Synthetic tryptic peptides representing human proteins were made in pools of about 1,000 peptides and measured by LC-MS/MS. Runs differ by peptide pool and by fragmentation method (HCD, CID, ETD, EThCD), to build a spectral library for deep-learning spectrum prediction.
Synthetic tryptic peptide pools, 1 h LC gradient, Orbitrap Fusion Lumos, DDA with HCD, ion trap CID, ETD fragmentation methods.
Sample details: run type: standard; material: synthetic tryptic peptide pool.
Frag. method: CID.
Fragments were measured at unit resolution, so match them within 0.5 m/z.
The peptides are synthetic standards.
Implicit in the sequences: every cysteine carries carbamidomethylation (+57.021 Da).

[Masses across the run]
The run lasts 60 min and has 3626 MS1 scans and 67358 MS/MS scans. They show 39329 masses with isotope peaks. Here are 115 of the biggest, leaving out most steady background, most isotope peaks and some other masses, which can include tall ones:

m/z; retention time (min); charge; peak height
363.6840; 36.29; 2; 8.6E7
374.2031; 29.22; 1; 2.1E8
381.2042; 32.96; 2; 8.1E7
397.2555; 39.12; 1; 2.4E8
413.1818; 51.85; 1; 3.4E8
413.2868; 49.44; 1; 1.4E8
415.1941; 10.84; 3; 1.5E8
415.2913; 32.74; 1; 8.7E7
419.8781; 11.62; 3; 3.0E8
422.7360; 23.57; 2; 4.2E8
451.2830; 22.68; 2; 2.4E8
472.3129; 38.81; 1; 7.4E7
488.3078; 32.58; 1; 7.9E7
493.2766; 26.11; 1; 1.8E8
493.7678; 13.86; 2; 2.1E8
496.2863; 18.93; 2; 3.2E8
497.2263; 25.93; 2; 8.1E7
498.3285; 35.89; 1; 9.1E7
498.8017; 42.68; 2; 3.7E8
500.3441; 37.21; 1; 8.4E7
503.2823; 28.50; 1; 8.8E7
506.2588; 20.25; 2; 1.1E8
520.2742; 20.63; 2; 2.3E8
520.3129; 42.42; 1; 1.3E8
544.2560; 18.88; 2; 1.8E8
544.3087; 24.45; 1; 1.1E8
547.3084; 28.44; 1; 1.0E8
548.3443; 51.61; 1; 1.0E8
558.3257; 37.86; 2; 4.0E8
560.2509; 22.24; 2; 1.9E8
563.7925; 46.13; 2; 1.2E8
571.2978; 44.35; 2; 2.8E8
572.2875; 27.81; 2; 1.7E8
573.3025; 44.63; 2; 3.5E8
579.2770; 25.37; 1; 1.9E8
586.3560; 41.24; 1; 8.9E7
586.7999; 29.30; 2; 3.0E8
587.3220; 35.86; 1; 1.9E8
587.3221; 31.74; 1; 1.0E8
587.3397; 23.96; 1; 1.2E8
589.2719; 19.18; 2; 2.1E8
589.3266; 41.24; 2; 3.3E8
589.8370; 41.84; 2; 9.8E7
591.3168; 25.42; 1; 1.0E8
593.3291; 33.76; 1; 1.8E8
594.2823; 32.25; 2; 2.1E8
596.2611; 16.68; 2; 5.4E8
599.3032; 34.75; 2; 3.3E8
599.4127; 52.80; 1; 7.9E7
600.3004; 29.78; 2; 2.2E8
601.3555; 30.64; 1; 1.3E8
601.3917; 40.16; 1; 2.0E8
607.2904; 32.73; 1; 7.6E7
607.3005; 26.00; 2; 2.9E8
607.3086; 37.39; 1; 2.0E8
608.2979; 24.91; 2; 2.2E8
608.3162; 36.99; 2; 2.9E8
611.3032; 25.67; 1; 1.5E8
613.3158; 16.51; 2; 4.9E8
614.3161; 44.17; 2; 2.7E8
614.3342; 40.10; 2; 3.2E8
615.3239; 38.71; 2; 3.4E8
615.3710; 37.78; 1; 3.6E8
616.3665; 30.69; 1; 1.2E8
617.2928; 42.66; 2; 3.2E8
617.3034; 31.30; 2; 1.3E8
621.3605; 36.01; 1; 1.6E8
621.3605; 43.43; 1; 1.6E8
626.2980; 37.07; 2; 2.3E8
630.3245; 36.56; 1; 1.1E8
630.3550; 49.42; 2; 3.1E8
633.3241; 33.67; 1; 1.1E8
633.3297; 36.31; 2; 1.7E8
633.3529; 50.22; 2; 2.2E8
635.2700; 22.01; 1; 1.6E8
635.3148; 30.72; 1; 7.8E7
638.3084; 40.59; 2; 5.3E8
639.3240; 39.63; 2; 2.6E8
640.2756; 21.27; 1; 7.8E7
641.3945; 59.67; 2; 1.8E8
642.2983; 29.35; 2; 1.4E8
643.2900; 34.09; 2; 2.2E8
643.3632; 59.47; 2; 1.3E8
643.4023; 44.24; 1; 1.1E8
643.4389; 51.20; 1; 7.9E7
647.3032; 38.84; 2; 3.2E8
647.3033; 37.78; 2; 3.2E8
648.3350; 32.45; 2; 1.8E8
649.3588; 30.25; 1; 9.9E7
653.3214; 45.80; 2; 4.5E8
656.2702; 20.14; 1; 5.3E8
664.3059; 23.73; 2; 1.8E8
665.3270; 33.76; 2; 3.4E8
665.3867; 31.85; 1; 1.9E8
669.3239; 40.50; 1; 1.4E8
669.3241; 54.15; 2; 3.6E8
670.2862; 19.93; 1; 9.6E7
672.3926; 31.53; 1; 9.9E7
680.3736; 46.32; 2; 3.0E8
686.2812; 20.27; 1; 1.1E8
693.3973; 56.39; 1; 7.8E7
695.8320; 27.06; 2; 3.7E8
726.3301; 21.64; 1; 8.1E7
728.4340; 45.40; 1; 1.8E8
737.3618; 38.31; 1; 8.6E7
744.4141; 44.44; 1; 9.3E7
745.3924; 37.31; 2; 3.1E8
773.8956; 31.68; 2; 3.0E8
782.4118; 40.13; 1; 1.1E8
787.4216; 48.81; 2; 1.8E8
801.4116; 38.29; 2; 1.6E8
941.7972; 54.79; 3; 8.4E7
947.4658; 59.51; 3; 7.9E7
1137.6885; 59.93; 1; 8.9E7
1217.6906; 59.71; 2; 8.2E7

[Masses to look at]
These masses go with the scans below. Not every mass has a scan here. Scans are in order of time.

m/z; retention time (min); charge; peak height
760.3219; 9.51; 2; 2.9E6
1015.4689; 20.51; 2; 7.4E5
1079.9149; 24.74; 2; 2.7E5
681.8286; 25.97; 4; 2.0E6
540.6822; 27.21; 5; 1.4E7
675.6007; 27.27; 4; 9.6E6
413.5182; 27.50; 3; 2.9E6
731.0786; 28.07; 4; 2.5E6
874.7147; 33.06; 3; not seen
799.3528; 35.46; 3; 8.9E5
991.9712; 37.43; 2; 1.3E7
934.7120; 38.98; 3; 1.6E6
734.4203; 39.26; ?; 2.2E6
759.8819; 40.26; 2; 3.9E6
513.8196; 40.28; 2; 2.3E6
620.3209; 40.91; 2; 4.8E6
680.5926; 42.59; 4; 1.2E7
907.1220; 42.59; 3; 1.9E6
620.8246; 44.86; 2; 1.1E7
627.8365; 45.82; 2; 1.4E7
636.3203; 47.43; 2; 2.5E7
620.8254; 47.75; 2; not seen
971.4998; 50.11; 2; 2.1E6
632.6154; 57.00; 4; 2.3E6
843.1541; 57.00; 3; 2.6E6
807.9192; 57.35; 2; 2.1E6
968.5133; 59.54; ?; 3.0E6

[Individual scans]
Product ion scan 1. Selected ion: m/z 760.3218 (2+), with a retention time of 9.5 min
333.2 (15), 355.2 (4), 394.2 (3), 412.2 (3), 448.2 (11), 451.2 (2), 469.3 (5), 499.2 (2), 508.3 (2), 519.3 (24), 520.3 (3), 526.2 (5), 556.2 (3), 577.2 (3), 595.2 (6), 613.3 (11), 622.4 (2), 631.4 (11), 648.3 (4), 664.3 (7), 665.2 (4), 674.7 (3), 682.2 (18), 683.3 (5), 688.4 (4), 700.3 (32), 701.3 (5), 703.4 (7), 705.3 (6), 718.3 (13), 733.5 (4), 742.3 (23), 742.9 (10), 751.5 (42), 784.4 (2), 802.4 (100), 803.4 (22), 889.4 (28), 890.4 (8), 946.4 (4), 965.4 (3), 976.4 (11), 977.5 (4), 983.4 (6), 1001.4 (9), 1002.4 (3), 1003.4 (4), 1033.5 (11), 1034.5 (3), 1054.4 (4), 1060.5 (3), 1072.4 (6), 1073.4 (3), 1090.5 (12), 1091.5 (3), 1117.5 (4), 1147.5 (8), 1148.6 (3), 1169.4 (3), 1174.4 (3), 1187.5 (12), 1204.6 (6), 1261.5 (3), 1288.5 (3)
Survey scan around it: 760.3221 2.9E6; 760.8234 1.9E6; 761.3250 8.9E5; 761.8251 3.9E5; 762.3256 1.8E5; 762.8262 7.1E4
Match: GGGSGGGGGSSPGEADTGR, probability 0.99
Explained peaks:
| m/z | ion |
|---|---|
| 333.2 | y3 |
| 355.2 | b6-H2O |
| 412.2 | b7-H2O |
| 448.2 | y4 |
| 469.3 | b8-H2O |
| 519.3 | y5 |
| 520.3 | y5 13C |
| 526.2 | b9-H2O |
| 613.3 | b10-H2O |
| 631.4 | y15^2 or b10 |
| 648.3 | y6 |
| 700.3 | b11-H2O |
| 701.3 | b11-H2O 13C |
| 703.4 | y17^2 |
| 705.3 | y7 |
| 718.3 | b11 |
| 751.5 | precursor-H2O^2 |
| 784.4 | y8-H2O |
| 802.4 | y8 |
| 803.4 | y8 13C |
| 889.4 | y9 |
| 890.4 | y9 13C |
| 976.4 | y10 |
| 977.5 | y10 13C |
| 983.4 | b14-H2O |
| 1001.4 | b14 |
| 1002.4 | b14 13C |
| 1033.5 | y11 |
| 1034.5 | y11 13C |
| 1054.4 | b15-H2O |
| 1090.5 | y12 |
| 1091.5 | y12 13C |
| 1147.5 | y13 |
| 1148.6 | y13 13C |
| 1169.4 | b16-H2O |
| 1187.5 | b16 |
| 1204.6 | y14 |
| 1261.5 | y15 |
| 1288.5 | b17 |

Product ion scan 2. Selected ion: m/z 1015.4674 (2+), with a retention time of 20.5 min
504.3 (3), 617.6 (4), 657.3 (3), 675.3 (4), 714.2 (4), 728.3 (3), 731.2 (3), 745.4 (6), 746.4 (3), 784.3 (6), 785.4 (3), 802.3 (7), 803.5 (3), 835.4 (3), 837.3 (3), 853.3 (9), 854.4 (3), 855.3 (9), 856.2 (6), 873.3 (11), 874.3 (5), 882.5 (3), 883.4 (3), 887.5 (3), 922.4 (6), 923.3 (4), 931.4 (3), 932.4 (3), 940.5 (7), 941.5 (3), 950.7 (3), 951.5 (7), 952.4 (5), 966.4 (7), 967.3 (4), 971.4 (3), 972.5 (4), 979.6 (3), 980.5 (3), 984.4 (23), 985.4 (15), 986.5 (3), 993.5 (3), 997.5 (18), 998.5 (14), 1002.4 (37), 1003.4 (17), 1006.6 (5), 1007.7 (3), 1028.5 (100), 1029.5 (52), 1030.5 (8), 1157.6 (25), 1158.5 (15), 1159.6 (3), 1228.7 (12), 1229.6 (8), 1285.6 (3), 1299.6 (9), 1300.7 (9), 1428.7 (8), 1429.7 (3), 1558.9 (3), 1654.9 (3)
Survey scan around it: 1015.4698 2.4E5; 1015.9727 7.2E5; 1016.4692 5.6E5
Match: ADGQTEEAAEPGEQLQTQK, probability 0.99
Explained peaks:
| m/z | ion |
|---|---|
| 504.3 | y4 |
| 714.2 | b7-NH3 |
| 728.3 | y6-NH3 |
| 731.2 | b7 |
| 745.4 | y6 |
| 746.4 | y6 13C |
| 784.3 | b8-H2O |
| 802.3 | b8 |
| 803.5 | b8 13C |
| 855.3 | b9-H2O |
| 873.3 | b9 |
| 922.4 | y17^2 |
| 931.4 | y8 |
| 984.4 | b10-H2O |
| 1002.4 | b10 |
| 1003.4 | b10 13C |
| 1006.6 | precursor-H2O^2 |
| 1028.5 | y9 |
| 1029.5 | y9 13C |
| 1157.6 | y10 |
| 1158.5 | y10 13C |
| 1228.7 | y11 |
| 1229.6 | y11 13C |
| 1285.6 | b13 |
| 1299.6 | y12 |
| 1428.7 | y13 |
| 1429.7 | y13 13C |

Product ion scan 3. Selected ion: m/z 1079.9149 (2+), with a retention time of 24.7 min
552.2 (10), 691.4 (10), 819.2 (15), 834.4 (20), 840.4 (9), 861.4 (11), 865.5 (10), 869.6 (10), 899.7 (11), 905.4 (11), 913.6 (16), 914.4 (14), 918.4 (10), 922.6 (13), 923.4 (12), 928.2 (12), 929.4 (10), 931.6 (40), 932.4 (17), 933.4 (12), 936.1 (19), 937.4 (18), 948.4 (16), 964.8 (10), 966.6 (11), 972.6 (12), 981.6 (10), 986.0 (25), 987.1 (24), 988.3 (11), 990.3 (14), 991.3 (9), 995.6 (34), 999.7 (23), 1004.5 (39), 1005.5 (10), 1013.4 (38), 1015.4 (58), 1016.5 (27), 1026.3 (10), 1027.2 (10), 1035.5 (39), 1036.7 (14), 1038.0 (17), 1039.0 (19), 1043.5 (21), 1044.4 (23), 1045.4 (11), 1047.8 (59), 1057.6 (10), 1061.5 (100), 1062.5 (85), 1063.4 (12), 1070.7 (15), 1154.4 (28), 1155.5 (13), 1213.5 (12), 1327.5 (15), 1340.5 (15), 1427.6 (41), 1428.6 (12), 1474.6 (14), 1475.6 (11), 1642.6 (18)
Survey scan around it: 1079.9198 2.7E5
Match: TSVNDSQSWAHNM(ox)GSEDYD, probability 0.99
Explained peaks:
| m/z | ion |
|---|---|
| 819.2 | b8 |
| 986.0 | y17^2 |
| 1013.4 | b18^2 |
| 1154.4 | y10 |
| 1155.5 | y10 13C |
| 1213.5 | b11 |
| 1327.5 | b12 |
| 1340.5 | y11 |
| 1427.6 | y12 |
| 1428.6 | y12 13C |
| 1474.6 | b13 |
| 1475.6 | b13 13C |
| 1642.6 | y14 |

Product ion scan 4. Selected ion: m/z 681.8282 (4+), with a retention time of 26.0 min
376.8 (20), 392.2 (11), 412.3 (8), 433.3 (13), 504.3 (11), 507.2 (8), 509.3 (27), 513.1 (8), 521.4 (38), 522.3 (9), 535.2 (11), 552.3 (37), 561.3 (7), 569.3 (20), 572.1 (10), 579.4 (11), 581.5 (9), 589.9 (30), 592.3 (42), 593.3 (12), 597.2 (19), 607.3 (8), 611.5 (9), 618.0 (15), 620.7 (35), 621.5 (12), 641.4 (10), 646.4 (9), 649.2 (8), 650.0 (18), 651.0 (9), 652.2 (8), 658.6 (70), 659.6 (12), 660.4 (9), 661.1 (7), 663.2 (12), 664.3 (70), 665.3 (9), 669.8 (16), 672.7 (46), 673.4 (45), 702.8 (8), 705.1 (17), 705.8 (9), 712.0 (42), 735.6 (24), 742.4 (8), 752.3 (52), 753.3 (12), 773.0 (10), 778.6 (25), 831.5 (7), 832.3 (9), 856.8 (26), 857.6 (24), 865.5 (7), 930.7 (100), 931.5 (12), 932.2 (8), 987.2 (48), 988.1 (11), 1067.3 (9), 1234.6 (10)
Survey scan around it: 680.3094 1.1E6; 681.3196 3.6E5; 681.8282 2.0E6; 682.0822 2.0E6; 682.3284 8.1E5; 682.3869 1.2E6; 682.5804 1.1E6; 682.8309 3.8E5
Match: SSHLSKHLLTHSSEPAFLCAECGR, probability 0.99
Explained peaks:
| m/z | ion |
|---|---|
| 376.8 | y6^2 |
| 392.2 | y3 |
| 433.3 | y7^2 |
| 504.3 | y4-NH3 |
| 507.2 | y8^2 |
| 521.4 | y4 |
| 522.3 | y4 13C |
| 592.3 | y5 |
| 593.3 | y5 13C |
| 620.7 | b17^3 |
| 621.5 | b11^2 |
| 658.6 | b18^3 |
| 712.0 | b19^3 |
| 742.4 | y13^2 |
| 752.3 | y6 |
| 753.3 | y6 13C |
| 773.0 | b14^2 |
| 778.6 | b21^3 |
| 856.8 | b16^2 |
| 865.5 | y7 |
| 930.7 | b17^2 |
| 987.2 | b18^2 |
| 1067.3 | b19^2 |

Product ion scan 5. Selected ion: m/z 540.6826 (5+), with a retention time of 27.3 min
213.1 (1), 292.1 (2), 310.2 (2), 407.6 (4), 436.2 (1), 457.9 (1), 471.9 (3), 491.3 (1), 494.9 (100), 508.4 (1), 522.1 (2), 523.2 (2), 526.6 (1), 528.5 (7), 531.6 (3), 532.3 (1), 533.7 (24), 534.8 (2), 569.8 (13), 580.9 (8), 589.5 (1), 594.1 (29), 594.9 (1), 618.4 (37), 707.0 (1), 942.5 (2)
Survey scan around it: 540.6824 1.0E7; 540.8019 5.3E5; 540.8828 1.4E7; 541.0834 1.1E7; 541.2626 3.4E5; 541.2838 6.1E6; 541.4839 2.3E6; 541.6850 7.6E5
Match: ETPPTAHLILPEQHM(ox)SLAQQKADK, probability 0.90
Explained peaks:
| m/z | ion |
|---|---|
| 471.9 | b9-H2O^2 |
| 494.9 | y9^2 |
| 580.9 | y15^3 |
| 618.4 | y16^3 |

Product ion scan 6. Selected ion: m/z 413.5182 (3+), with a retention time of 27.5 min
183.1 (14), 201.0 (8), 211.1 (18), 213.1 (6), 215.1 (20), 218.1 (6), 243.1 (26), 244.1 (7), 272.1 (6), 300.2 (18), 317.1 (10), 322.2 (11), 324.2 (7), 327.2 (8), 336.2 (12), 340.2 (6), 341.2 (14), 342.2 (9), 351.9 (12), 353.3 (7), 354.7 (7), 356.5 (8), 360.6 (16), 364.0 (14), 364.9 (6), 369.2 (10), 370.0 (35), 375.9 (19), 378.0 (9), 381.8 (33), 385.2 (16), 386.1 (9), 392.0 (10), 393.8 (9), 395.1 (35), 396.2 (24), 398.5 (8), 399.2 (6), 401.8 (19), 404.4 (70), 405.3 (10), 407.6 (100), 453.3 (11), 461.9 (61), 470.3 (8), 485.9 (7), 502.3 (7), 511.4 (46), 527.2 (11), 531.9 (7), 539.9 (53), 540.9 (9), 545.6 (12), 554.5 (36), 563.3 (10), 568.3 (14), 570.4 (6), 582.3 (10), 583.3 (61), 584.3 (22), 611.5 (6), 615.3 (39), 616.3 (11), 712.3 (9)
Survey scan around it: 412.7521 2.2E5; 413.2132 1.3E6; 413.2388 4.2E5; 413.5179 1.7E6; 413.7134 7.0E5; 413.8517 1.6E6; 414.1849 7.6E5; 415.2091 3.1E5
Match: CGVCGHDLAHL, probability 0.99
Explained peaks:
| m/z | ion |
|---|---|
| 218.1 | b2 |
| 317.1 | b3 |
| 322.2 | y3-H2O |
| 336.2 | b6^2 |
| 340.2 | y3 |
| 353.3 | y6^2 |
| 370.0 | b10^3 |
| 381.8 | y7^2 |
| 393.8 | b7^2 |
| 407.6 | precursor-H2O^3 |
| 453.3 | y4 |
| 461.9 | y8^2 |
| 485.9 | b9^2 |
| 502.3 | y9-H2O^2 |
| 511.4 | y9^2 |
| 539.9 | y10^2 |
| 554.5 | b10^2 |
| 568.3 | y5 |

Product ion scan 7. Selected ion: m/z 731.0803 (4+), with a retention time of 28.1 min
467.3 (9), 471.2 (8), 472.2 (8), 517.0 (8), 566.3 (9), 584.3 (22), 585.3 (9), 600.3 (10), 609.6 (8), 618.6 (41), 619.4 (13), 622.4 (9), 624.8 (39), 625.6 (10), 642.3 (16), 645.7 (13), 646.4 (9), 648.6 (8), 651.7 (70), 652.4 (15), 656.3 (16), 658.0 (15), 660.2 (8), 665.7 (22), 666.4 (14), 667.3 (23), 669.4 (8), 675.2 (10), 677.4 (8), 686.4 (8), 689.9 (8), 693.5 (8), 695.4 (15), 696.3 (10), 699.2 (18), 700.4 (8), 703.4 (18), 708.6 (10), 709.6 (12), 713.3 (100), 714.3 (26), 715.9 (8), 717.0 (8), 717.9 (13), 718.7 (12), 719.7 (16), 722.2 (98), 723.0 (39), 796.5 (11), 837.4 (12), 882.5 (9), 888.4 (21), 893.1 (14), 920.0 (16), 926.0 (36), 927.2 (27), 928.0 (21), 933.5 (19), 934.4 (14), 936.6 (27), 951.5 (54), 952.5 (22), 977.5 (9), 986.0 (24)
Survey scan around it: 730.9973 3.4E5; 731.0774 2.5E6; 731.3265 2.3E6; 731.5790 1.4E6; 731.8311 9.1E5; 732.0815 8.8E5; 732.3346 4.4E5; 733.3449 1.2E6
Match: HEQFHNEM(ox)NFPEGGNSVNTNSQFIK, probability 0.90
Explained peaks:
| m/z | ion |
|---|---|
| 622.4 | y5 |
| 624.8 | b16^3 |
| 796.5 | y15^2 or b21^3 |
| 837.4 | y7 |
| 893.1 | b15^2 |
| 926.0 | b24^3 |
| 936.6 | b16^2 |
| 951.5 | y8 |
| 952.5 | y8 13C |
| 986.0 | b17^2 |

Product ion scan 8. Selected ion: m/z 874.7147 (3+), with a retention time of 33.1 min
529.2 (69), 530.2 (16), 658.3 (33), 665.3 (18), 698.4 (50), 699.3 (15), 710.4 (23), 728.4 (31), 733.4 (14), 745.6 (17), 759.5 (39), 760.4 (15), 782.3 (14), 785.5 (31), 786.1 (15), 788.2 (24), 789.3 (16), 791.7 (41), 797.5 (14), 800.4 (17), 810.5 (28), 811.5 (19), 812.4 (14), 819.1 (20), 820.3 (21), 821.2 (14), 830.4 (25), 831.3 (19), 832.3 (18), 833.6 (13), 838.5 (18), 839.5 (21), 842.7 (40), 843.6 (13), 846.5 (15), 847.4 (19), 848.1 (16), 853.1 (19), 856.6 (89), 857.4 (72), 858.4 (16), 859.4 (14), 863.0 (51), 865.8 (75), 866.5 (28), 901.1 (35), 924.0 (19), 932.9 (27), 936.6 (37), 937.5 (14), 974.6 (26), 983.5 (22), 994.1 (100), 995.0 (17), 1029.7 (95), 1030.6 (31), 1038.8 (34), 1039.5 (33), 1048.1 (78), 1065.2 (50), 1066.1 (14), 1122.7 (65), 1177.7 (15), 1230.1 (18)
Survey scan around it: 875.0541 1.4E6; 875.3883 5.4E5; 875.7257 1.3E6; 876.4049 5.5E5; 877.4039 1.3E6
Match: YSQDAADACDIDEIEEVPTTSHR, probability 0.90
Explained peaks:
| m/z | ion |
|---|---|
| 698.4 | y6 |
| 699.3 | y6 13C |
| 733.4 | b7-H2O |
| 791.7 | y21^3 |
| 797.5 | y7 |
| 901.1 | y15^2 |
| 936.6 | y16^2 |
| 994.1 | y17^2 |
| 1029.7 | y18^2 |
| 1065.2 | y19^2 |
| 1122.7 | y20^2 |
| 1230.1 | y22^2 |

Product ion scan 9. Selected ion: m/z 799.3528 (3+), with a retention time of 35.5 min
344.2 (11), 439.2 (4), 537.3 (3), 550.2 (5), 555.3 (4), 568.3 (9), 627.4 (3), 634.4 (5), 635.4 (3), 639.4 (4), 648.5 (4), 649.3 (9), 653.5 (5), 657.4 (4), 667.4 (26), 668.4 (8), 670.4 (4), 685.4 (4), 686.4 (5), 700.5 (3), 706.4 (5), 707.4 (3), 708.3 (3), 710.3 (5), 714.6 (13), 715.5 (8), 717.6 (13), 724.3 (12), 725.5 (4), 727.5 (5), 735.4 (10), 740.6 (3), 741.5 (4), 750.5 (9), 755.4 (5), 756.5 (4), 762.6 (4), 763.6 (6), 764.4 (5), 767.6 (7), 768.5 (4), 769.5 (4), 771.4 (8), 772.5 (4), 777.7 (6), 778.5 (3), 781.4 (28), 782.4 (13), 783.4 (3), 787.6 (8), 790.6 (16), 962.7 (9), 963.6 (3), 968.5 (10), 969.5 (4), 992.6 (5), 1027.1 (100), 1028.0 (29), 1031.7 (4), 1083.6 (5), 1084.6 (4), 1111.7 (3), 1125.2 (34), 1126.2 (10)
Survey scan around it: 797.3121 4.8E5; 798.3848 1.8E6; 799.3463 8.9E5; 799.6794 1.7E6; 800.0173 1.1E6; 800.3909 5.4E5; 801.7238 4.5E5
Match: SSCPVHDCPSWDPERLEPVE, probability 0.90
Explained peaks:
| m/z | ion |
|---|---|
| 344.2 | y3 |
| 568.3 | y5-H2O |
| 657.4 | b11^2 |
| 714.6 | b12^2 |
| 717.6 | b18^3 |
| 724.3 | y6-H2O |
| 727.5 | y12^2 |
| 750.5 | b19^3 |
| 962.7 | b16^2 |
| 968.5 | y8 |
| 969.5 | y8 13C |
| 1027.1 | b17^2 |
| 1031.7 | y17^2 |
| 1083.6 | y9 |
| 1084.6 | y9 13C |
| 1125.2 | b19^2 |

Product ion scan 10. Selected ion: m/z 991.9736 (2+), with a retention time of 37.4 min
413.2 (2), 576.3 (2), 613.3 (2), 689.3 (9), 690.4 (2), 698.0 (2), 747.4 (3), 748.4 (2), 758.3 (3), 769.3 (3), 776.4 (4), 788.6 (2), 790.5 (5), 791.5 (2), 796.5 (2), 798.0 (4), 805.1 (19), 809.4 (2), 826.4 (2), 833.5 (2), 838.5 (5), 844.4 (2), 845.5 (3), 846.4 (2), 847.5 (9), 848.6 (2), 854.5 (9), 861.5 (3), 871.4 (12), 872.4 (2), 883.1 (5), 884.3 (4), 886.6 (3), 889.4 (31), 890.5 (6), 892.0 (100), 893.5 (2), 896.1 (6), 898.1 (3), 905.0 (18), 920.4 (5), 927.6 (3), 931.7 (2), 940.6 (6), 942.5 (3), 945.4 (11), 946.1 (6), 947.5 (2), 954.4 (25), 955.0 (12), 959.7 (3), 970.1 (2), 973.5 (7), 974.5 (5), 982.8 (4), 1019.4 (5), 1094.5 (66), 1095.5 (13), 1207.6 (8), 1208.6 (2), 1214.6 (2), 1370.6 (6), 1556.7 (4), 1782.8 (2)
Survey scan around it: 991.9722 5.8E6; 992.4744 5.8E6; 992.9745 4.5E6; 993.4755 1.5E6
Match: VTPEGEYIPLDHQDVDVG, probability 0.99
Explained peaks:
| m/z | ion |
|---|---|
| 613.3 | b6 |
| 758.3 | b7-H2O |
| 769.3 | y7 |
| 776.4 | b7 |
| 847.5 | b15^2 |
| 861.5 | a8 |
| 871.4 | b8-H2O |
| 872.4 | b8-H2O 13C |
| 889.4 | b8 |
| 890.5 | b8 13C |
| 892.0 | y16^2 |
| 905.0 | b16^2 |
| 942.5 | y17^2 |
| 945.4 | b17-H2O^2 |
| 954.4 | b17^2 |
| 1094.5 | y10 |
| 1095.5 | y10 13C |
| 1207.6 | y11 |
| 1208.6 | y11 13C |
| 1214.6 | b11 |
| 1370.6 | y12 |
| 1556.7 | y14 |

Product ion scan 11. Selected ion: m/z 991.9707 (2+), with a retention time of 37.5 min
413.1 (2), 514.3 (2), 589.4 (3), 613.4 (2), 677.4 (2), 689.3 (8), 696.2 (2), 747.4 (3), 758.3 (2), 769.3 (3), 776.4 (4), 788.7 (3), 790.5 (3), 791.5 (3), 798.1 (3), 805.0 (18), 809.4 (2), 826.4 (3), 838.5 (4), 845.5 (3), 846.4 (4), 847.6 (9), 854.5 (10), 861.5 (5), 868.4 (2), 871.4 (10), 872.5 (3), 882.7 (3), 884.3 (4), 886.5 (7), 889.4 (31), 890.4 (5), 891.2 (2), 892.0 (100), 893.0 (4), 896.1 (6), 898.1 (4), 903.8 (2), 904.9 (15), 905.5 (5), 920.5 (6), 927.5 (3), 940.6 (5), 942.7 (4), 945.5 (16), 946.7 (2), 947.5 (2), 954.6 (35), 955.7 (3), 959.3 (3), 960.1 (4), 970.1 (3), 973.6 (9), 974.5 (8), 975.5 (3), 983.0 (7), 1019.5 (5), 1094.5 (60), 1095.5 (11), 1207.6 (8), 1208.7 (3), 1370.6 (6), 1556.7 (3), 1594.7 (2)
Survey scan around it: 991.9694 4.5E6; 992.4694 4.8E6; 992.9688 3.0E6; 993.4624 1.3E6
The same precursor as scan 10 and at about the same time. Shared peaks include that scan's b16^2, b17^2, y7, y10, y11, y12, y14 and y16^2.
Match: VTPEGEYIPLDHQDVDVG, probability 0.99
Explained peaks:
| m/z | ion |
|---|---|
| 613.4 | b6 |
| 758.3 | b7-H2O |
| 769.3 | y7 |
| 776.4 | b7 |
| 847.6 | b15^2 |
| 861.5 | a8 |
| 871.4 | b8-H2O |
| 872.5 | b8-H2O 13C |
| 884.3 | y8 |
| 889.4 | b8 |
| 890.4 | b8 13C |
| 892.0 | y16^2 |
| 904.9 | b16^2 |
| 945.5 | b17-H2O^2 |
| 954.6 | b17^2 |
| 983.0 | precursor-H2O^2 |
| 1094.5 | y10 |
| 1095.5 | y10 13C |
| 1207.6 | y11 |
| 1208.7 | y11 13C |
| 1370.6 | y12 |
| 1556.7 | y14 |
| 1594.7 | b14 |

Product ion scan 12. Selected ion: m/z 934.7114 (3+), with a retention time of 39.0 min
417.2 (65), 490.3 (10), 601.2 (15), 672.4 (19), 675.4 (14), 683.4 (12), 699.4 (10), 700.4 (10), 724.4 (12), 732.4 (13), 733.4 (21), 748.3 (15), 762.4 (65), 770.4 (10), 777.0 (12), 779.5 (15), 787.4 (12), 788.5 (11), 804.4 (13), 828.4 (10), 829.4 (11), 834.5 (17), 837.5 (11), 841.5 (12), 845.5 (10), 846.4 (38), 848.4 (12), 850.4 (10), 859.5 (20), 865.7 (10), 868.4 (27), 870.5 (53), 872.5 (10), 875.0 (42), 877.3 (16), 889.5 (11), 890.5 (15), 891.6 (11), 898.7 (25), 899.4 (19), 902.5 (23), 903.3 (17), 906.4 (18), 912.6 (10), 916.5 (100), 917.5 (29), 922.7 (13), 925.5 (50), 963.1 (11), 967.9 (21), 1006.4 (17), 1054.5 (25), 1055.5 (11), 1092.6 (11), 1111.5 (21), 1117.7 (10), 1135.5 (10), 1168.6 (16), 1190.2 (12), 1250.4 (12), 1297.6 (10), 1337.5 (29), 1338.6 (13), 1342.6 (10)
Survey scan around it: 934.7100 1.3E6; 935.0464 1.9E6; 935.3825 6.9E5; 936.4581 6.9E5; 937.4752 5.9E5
Match: AHPDFN(deam)GGAWGPWASDEEEEEEEGR, probability 0.90
Explained peaks:
| m/z | ion |
|---|---|
| 490.3 | y4 |
| 683.4 | b6 |
| 724.4 | b14-H2O^2 |
| 733.4 | b14^2 |
| 748.3 | y6 |
| 777.0 | b15^2 |
| 834.5 | b16^2 |
| 846.4 | y14^2 |
| 850.4 | b9-H2O |
| 868.4 | b9 |
| 875.0 | y15^2 |
| 877.3 | y7 |
| 967.9 | y16^2 |
| 1006.4 | y8 |
| 1054.5 | b10 |
| 1055.5 | b10 13C |
| 1092.6 | b20^2 |
| 1111.5 | b11 |
| 1135.5 | y9 |
| 1250.4 | y10 |
| 1297.6 | y23^2 |
| 1337.5 | y11 |
| 1338.6 | y11 13C |

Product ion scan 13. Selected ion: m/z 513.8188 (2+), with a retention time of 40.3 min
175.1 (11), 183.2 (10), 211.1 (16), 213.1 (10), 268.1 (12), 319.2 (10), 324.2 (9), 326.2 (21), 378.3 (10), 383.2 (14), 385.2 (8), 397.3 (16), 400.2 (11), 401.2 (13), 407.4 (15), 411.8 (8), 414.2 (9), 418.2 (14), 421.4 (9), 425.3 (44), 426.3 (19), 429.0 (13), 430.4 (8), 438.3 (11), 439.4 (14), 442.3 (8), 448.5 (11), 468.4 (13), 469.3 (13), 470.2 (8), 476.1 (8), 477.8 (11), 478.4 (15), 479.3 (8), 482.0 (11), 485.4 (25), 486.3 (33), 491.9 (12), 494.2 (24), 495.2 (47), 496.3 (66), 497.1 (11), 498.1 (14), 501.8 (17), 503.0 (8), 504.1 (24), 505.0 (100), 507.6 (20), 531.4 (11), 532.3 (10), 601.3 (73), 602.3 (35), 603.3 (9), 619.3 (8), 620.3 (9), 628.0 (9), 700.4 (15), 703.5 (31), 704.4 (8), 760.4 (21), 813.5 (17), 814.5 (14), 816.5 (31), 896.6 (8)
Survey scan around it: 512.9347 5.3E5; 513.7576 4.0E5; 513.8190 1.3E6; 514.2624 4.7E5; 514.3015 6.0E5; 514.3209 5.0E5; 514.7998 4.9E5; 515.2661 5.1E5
Match: PLITALVGSR, probability 0.99
Explained peaks:
| m/z | ion |
|---|---|
| 175.1 | y1 |
| 183.2 | a2 |
| 211.1 | b2 |
| 319.2 | y3 |
| 324.2 | b3 |
| 397.3 | a4 |
| 401.2 | y4-NH3 |
| 418.2 | y4 |
| 425.3 | b4 |
| 496.3 | b5 |
| 497.1 | b5 13C |
| 505.0 | precursor-H2O^2 |
| 531.4 | y5 |
| 602.3 | y6 |
| 603.3 | y6 13C |
| 703.5 | y7 |
| 704.4 | y7 13C |
| 816.5 | y8 |

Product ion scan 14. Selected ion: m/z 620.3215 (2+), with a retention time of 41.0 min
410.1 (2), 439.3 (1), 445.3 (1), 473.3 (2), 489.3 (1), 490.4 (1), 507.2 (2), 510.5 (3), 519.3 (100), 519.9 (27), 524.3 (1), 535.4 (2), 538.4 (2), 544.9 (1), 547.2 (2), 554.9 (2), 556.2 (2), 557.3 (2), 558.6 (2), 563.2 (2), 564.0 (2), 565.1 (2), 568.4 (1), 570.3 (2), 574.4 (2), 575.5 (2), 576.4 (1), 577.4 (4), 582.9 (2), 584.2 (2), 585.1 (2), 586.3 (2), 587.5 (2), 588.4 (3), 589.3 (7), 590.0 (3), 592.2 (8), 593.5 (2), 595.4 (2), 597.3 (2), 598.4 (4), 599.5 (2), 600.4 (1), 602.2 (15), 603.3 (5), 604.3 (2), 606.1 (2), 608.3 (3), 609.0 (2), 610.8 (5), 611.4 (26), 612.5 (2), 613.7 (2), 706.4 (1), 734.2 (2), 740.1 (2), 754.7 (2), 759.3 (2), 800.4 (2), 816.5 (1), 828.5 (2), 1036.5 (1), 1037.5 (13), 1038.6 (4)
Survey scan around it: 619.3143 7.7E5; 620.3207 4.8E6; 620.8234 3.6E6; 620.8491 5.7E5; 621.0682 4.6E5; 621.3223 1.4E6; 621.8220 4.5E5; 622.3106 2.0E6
Match: TTPSFNQLFGK, probability 0.99
Explained peaks:
| m/z | ion |
|---|---|
| 519.3 | y9^2 |
| 592.2 | y5 |
| 611.4 | precursor-H2O^2 |
| 1037.5 | y9 |
| 1038.6 | y9 13C |

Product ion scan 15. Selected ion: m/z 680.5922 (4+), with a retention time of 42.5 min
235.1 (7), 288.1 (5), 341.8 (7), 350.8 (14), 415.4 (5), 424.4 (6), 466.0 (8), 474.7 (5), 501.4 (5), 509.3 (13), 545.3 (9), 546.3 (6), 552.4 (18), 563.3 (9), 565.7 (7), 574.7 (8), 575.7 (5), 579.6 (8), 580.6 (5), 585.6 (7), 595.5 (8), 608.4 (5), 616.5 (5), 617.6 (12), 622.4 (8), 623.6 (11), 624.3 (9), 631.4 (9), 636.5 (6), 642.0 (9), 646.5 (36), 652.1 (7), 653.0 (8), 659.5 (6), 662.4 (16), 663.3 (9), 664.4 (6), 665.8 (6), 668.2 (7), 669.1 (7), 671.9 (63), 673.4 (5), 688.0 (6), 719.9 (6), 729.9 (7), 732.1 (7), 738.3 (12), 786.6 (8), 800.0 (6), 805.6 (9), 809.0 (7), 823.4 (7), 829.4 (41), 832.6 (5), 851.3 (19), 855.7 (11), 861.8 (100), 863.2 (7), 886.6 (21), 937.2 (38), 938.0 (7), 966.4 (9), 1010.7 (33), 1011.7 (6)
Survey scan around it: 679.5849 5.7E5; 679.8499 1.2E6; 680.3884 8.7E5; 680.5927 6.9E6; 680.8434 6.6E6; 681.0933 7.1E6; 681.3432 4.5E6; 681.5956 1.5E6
Match: HPAGSLHFTAEILLEHDINDSFQK, probability 0.99
Explained peaks:
| m/z | ion |
|---|---|
| 235.1 | b2 |
| 288.1 | b3-H2O |
| 350.8 | b7^2 |
| 424.4 | b8^2 |
| 509.3 | y4 |
| 545.3 | b6-H2O |
| 552.4 | y9^2 |
| 563.3 | b6 |
| 574.7 | b11^2 |
| 622.4 | b12-H2O^2 |
| 624.3 | y5 |
| 631.4 | b12^2 |
| 688.0 | b13^2 |
| 729.9 | y12^2 |
| 738.3 | y6 |
| 786.6 | y13^2 |
| 805.6 | y21^3 |
| 809.0 | b15^2 |
| 829.4 | y22^3 or b8-H2O |
| 851.3 | y7 or y14^2 |
| 861.8 | y23^3 |
| 886.6 | y15^2 |
| 937.2 | y16^2 |
| 966.4 | y8 |
| 1010.7 | y17^2 |

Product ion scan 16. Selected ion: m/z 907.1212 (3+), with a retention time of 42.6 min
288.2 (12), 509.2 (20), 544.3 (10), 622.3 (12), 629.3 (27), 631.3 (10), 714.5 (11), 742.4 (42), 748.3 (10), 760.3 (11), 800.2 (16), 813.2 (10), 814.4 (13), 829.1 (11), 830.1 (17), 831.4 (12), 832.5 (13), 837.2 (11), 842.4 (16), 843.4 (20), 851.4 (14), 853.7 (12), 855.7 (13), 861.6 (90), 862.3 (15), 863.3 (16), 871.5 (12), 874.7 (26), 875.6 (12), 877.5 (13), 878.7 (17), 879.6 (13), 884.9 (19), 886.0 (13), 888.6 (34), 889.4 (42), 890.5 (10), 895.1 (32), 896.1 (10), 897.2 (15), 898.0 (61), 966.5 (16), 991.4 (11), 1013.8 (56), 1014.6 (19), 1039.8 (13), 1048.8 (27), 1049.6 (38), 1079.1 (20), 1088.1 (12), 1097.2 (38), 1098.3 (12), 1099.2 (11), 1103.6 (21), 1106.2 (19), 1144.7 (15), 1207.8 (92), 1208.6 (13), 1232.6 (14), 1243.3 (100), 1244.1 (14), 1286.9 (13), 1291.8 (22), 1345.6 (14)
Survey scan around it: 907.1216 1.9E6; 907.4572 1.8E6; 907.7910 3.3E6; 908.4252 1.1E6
The same neutral mass as scan 15, at another charge and at about the same time. The peaks in common include scan 15's b12^2, y4, y8 and y23^3.
Match: HPAGSLHFTAEILLEHDINDSFQK, probability 0.99
Explained peaks:
| m/z | ion |
|---|---|
| 288.2 | b3-H2O |
| 509.2 | y4 |
| 622.3 | b12-H2O^2 |
| 631.3 | b12^2 |
| 851.4 | y7 |
| 861.6 | y23^3 |
| 877.5 | b16^2 or y15-H2O^2 |
| 966.5 | y8 |
| 1048.8 | b19^2 |
| 1079.1 | y18^2 |
| 1097.2 | b20-H2O^2 |
| 1103.6 | y9 |
| 1106.2 | b20^2 |
| 1207.8 | y21^2 |
| 1232.6 | y10 |
| 1243.3 | y22^2 |
| 1291.8 | y23^2 |
| 1345.6 | y11 |

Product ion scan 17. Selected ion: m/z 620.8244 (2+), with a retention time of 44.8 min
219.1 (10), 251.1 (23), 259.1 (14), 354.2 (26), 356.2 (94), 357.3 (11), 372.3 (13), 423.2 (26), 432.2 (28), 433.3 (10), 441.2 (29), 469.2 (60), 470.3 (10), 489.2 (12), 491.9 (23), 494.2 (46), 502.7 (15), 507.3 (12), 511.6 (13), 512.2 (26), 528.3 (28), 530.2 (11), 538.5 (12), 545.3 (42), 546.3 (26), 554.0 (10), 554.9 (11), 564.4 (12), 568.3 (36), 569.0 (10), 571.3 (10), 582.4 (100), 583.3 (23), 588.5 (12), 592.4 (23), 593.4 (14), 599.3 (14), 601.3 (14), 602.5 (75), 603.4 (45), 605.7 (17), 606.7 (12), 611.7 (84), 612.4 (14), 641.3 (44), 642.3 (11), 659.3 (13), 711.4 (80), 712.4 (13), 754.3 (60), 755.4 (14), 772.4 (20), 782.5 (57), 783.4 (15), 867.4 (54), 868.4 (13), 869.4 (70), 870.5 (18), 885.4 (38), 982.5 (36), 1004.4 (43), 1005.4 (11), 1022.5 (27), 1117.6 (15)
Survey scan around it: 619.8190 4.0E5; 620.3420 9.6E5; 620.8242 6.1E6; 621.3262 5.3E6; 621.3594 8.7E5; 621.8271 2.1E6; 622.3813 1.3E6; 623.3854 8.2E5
Match: EELSAELLHLS, probability 0.99
Explained peaks:
| m/z | ion |
|---|---|
| 219.1 | y2 |
| 259.1 | b2 |
| 354.2 | b3-H2O |
| 356.2 | y3 |
| 357.3 | y3 13C |
| 372.3 | b3 |
| 441.2 | b4-H2O |
| 469.2 | y4 |
| 470.3 | y4 13C |
| 491.9 | y9^2 |
| 512.2 | b5-H2O |
| 530.2 | b5 |
| 568.3 | b10^2 |
| 582.4 | y5 |
| 583.3 | y5 13C |
| 611.7 | precursor-H2O^2 |
| 641.3 | b6-H2O |
| 642.3 | b6-H2O 13C |
| 659.3 | b6 |
| 711.4 | y6 |
| 712.4 | y6 13C |
| 754.3 | b7-H2O |
| 755.4 | b7-H2O 13C |
| 772.4 | b7 |
| 782.5 | y7 |
| 783.4 | y7 13C |
| 867.4 | b8-H2O |
| 868.4 | b8-H2O 13C |
| 869.4 | y8 |
| 870.5 | y8 13C |
| 885.4 | b8 |
| 982.5 | y9 |
| 1022.5 | b9 |
| 1117.6 | b10-H2O |

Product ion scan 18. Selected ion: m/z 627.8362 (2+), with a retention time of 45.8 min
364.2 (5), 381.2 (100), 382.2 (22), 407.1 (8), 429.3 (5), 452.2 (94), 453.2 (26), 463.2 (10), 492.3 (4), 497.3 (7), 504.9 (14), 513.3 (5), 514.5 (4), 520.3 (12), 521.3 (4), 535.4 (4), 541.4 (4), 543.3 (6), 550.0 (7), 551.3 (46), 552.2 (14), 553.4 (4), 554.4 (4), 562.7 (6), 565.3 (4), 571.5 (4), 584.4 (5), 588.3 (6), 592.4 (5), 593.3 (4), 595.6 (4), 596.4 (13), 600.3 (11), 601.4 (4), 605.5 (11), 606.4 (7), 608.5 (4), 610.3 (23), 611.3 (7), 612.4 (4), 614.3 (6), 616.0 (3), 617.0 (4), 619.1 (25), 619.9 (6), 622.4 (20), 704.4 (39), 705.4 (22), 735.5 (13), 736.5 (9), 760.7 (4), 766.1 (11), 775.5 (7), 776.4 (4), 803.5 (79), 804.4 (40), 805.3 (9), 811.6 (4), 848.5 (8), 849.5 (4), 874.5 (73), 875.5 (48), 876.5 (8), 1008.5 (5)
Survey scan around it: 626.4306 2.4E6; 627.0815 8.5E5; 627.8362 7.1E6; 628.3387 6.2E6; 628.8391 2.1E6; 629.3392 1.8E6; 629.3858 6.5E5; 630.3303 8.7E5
Match: VFCLLAVAPGAH, probability 0.99
Explained peaks:
| m/z | ion |
|---|---|
| 381.2 | y4 |
| 382.2 | y4 13C |
| 407.1 | b3 |
| 452.2 | y5 |
| 453.2 | y5 13C |
| 492.3 | a4 |
| 504.9 | y10^2 |
| 520.3 | b4 |
| 521.3 | b4 13C |
| 551.3 | y6 |
| 552.2 | y6 13C |
| 619.1 | precursor-H2O^2 |
| 622.4 | y7 |
| 704.4 | b6 |
| 705.4 | b6 13C |
| 735.5 | y8 |
| 775.5 | a7 |
| 803.5 | b7 |
| 804.4 | b7 13C |
| 848.5 | y9 |
| 849.5 | y9 13C |
| 874.5 | b8 |
| 875.5 | b8 13C |
| 1008.5 | y10 |

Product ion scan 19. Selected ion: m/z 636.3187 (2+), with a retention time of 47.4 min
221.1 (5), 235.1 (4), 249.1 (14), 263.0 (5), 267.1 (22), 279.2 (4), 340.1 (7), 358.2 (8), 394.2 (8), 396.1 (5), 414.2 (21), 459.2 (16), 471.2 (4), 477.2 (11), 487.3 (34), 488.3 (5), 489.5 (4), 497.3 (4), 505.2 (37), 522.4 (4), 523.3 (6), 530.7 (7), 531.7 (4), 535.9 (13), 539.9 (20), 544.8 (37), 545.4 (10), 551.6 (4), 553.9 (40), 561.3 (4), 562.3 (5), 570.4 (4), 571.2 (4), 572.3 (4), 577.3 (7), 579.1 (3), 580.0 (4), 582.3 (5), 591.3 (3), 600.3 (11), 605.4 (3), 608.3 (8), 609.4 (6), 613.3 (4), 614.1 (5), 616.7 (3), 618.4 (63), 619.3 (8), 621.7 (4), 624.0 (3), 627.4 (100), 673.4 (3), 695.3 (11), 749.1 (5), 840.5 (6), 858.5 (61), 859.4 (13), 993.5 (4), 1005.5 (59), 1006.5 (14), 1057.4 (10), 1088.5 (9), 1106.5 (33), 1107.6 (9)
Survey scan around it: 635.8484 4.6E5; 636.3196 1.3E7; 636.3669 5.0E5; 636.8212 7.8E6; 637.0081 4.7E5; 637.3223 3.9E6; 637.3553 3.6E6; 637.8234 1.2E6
Match: LTTEHLYFTF, probability 0.99
Explained peaks:
| m/z | ion |
|---|---|
| 249.1 | y2-H2O |
| 267.1 | y2 |
| 396.1 | y3-H2O |
| 414.2 | y3 |
| 553.9 | b9^2 |
| 577.3 | y4 |
| 580.0 | y9^2 |
| 582.3 | b5 |
| 627.4 | precursor-H2O^2 |
| 695.3 | b6 |
| 840.5 | b7-H2O |
| 858.5 | b7 |
| 859.4 | b7 13C |
| 1005.5 | b8 |
| 1006.5 | b8 13C |
| 1057.4 | y8 |
| 1088.5 | b9-H2O |
| 1106.5 | b9 |
| 1107.6 | b9 13C |

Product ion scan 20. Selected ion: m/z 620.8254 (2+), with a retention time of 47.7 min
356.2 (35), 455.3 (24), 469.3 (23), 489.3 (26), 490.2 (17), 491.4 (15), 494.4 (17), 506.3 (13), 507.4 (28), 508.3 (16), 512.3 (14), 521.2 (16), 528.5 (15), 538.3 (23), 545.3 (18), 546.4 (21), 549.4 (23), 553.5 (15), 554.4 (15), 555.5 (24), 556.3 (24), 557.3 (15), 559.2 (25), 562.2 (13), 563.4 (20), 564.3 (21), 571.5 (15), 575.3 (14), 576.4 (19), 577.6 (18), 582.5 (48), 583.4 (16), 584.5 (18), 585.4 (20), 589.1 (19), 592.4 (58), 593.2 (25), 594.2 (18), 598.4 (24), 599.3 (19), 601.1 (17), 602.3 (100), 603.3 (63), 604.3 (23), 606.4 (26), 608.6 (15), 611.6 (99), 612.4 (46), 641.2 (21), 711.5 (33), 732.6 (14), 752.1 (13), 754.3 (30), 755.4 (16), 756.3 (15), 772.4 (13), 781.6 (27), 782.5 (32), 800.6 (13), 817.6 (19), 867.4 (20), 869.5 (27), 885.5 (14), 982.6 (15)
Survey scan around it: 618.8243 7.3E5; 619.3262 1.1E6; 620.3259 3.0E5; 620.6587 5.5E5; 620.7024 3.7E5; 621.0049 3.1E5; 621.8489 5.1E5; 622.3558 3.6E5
Same precursor as scan 17, but 3 min later. Shared peaks include scan 17's b8, y3, y4, y5, y6, y7, y8 and y9.
Match: EELSAELLHLS, probability 0.99
Explained peaks:
| m/z | ion |
|---|---|
| 356.2 | y3 |
| 469.3 | y4 |
| 512.3 | b5-H2O |
| 582.5 | y5 |
| 583.4 | y5 13C |
| 611.6 | precursor-H2O^2 |
| 711.5 | y6 |
| 772.4 | b7 |
| 782.5 | y7 |
| 867.4 | b8-H2O |
| 869.5 | y8 |
| 885.5 | b8 |
| 982.6 | y9 |

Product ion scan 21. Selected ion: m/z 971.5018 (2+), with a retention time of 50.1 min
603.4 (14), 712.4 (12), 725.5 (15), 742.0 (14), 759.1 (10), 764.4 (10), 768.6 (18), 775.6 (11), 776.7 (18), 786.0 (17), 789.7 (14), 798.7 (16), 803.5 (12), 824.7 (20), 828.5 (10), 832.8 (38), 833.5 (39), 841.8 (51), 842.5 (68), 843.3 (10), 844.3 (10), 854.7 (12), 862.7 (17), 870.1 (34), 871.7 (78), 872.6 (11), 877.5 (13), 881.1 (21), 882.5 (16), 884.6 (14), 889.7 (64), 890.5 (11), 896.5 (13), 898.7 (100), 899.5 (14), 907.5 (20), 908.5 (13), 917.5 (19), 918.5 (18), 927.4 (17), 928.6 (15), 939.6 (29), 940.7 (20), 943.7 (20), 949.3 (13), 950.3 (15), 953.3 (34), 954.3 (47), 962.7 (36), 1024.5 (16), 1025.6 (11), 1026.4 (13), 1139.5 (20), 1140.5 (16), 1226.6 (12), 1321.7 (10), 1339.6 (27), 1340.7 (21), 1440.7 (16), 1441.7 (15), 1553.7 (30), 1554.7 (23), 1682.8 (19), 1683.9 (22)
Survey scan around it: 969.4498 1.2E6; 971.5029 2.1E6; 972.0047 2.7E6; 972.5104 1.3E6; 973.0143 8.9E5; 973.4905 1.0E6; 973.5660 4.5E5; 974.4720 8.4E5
Match: LSPNQSHLFDSLTLELQ, probability 0.99
Explained peaks:
| m/z | ion |
|---|---|
| 603.4 | y5 |
| 764.4 | b7 |
| 803.5 | y7 |
| 841.8 | b15^2 |
| 871.7 | y15^2 |
| 877.5 | b8 |
| 898.7 | b16^2 |
| 962.7 | precursor-H2O^2 |
| 1024.5 | b9 |
| 1025.6 | b9 13C |
| 1139.5 | b10 |
| 1140.5 | b10 13C |
| 1226.6 | b11 |
| 1321.7 | b12-H2O |
| 1339.6 | b12 |
| 1340.7 | b12 13C |
| 1440.7 | b13 |
| 1441.7 | b13 13C |
| 1553.7 | b14 |
| 1554.7 | b14 13C |
| 1682.8 | b15 |
| 1683.9 | b15 13C |

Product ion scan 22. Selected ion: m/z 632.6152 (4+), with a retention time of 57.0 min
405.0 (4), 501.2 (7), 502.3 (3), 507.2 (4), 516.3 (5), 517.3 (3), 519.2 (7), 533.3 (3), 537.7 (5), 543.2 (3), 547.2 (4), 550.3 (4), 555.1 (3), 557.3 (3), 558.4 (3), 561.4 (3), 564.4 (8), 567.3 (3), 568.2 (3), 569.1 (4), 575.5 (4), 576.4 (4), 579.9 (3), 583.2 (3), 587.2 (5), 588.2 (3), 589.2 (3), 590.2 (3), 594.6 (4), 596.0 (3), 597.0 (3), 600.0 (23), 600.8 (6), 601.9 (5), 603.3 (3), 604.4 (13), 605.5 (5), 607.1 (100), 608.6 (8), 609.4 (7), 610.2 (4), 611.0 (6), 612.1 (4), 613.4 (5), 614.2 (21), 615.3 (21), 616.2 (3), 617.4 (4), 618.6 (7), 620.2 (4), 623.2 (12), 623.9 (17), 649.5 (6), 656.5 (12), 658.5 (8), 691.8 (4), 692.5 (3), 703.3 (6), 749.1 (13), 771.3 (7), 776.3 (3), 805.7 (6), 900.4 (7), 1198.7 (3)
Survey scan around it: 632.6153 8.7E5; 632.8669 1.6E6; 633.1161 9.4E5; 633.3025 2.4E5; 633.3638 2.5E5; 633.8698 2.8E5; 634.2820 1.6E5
Match: ESGFLREVLNAVPVLPHIPALAGK, probability 0.90
Explained peaks:
| m/z | ion |
|---|---|
| 564.4 | b10-H2O^2 |
| 600.0 | b11-H2O^2 |
| 607.1 | y12^2 |
| 656.5 | y13^2 |
| 658.5 | b12^2 |
| 749.1 | y15^2 |
| 900.4 | b8-H2O |
| 1198.7 | b11-H2O |

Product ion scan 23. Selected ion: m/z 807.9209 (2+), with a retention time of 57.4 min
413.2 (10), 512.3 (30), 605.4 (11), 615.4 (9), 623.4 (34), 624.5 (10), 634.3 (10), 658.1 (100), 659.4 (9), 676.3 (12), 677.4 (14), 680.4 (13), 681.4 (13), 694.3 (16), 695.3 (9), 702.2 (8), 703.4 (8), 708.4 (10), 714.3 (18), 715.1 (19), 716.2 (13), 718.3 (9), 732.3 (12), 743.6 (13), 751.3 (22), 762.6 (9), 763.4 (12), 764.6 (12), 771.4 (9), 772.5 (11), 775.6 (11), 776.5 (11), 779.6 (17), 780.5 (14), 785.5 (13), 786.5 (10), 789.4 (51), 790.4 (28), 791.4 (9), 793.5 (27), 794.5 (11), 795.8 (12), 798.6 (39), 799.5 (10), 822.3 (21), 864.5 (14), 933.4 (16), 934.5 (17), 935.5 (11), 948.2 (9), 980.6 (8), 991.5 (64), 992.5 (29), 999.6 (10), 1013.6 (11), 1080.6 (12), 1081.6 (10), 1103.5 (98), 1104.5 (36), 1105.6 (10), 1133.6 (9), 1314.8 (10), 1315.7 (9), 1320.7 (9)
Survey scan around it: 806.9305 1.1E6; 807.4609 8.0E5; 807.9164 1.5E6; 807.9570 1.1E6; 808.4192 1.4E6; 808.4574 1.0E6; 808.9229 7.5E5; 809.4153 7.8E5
Match: LVDAIPALADELVM(ox)E, probability 0.85; else something unlisted, probability 0.15
Explained peaks:
| m/z | ion |
|---|---|
| 512.3 | b5 |
| 680.4 | b7 |
| 751.3 | y6 |
| 793.5 | b8 |
| 794.5 | b8 13C |
| 798.6 | precursor-H2O^2 |
| 822.3 | y7 |
| 864.5 | b9 |
| 935.5 | y8 |
| 1103.5 | y10 |
| 1104.5 | y10 13C |
| 1320.7 | b13 |

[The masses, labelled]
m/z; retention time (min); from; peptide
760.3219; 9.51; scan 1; GGGSGGGGGSSPGEADTGR
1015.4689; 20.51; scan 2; ADGQTEEAAEPGEQLQTQK
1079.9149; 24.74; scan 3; TSVNDSQSWAHNM(ox)GSEDYD
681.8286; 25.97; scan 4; SSHLSKHLLTHSSEPAFLCAECGR
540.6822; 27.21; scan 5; ETPPTAHLILPEQHM(ox)SLAQQKADK
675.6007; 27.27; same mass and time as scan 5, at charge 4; ETPPTAHLILPEQHM(ox)SLAQQKADK
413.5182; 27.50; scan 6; CGVCGHDLAHL
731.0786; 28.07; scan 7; HEQFHNEM(ox)NFPEGGNSVNTNSQFIK
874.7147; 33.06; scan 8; YSQDAADACDIDEIEEVPTTSHR
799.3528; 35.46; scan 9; SSCPVHDCPSWDPERLEPVE
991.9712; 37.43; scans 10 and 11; VTPEGEYIPLDHQDVDVG
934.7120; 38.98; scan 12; AHPDFN(deam)GGAWGPWASDEEEEEEEGR
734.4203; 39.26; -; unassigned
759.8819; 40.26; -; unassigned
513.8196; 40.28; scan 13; PLITALVGSR
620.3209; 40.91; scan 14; TTPSFNQLFGK
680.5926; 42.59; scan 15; HPAGSLHFTAEILLEHDINDSFQK
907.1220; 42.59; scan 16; HPAGSLHFTAEILLEHDINDSFQK
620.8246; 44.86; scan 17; EELSAELLHLS
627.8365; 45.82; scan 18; VFCLLAVAPGAH
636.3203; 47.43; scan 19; LTTEHLYFTF
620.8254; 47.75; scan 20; EELSAELLHLS
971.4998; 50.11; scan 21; LSPNQSHLFDSLTLELQ
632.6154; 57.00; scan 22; ESGFLREVLNAVPVLPHIPALAGK
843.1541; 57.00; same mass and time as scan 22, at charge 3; ESGFLREVLNAVPVLPHIPALAGK
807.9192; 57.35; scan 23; LVDAIPALADELVM(ox)E
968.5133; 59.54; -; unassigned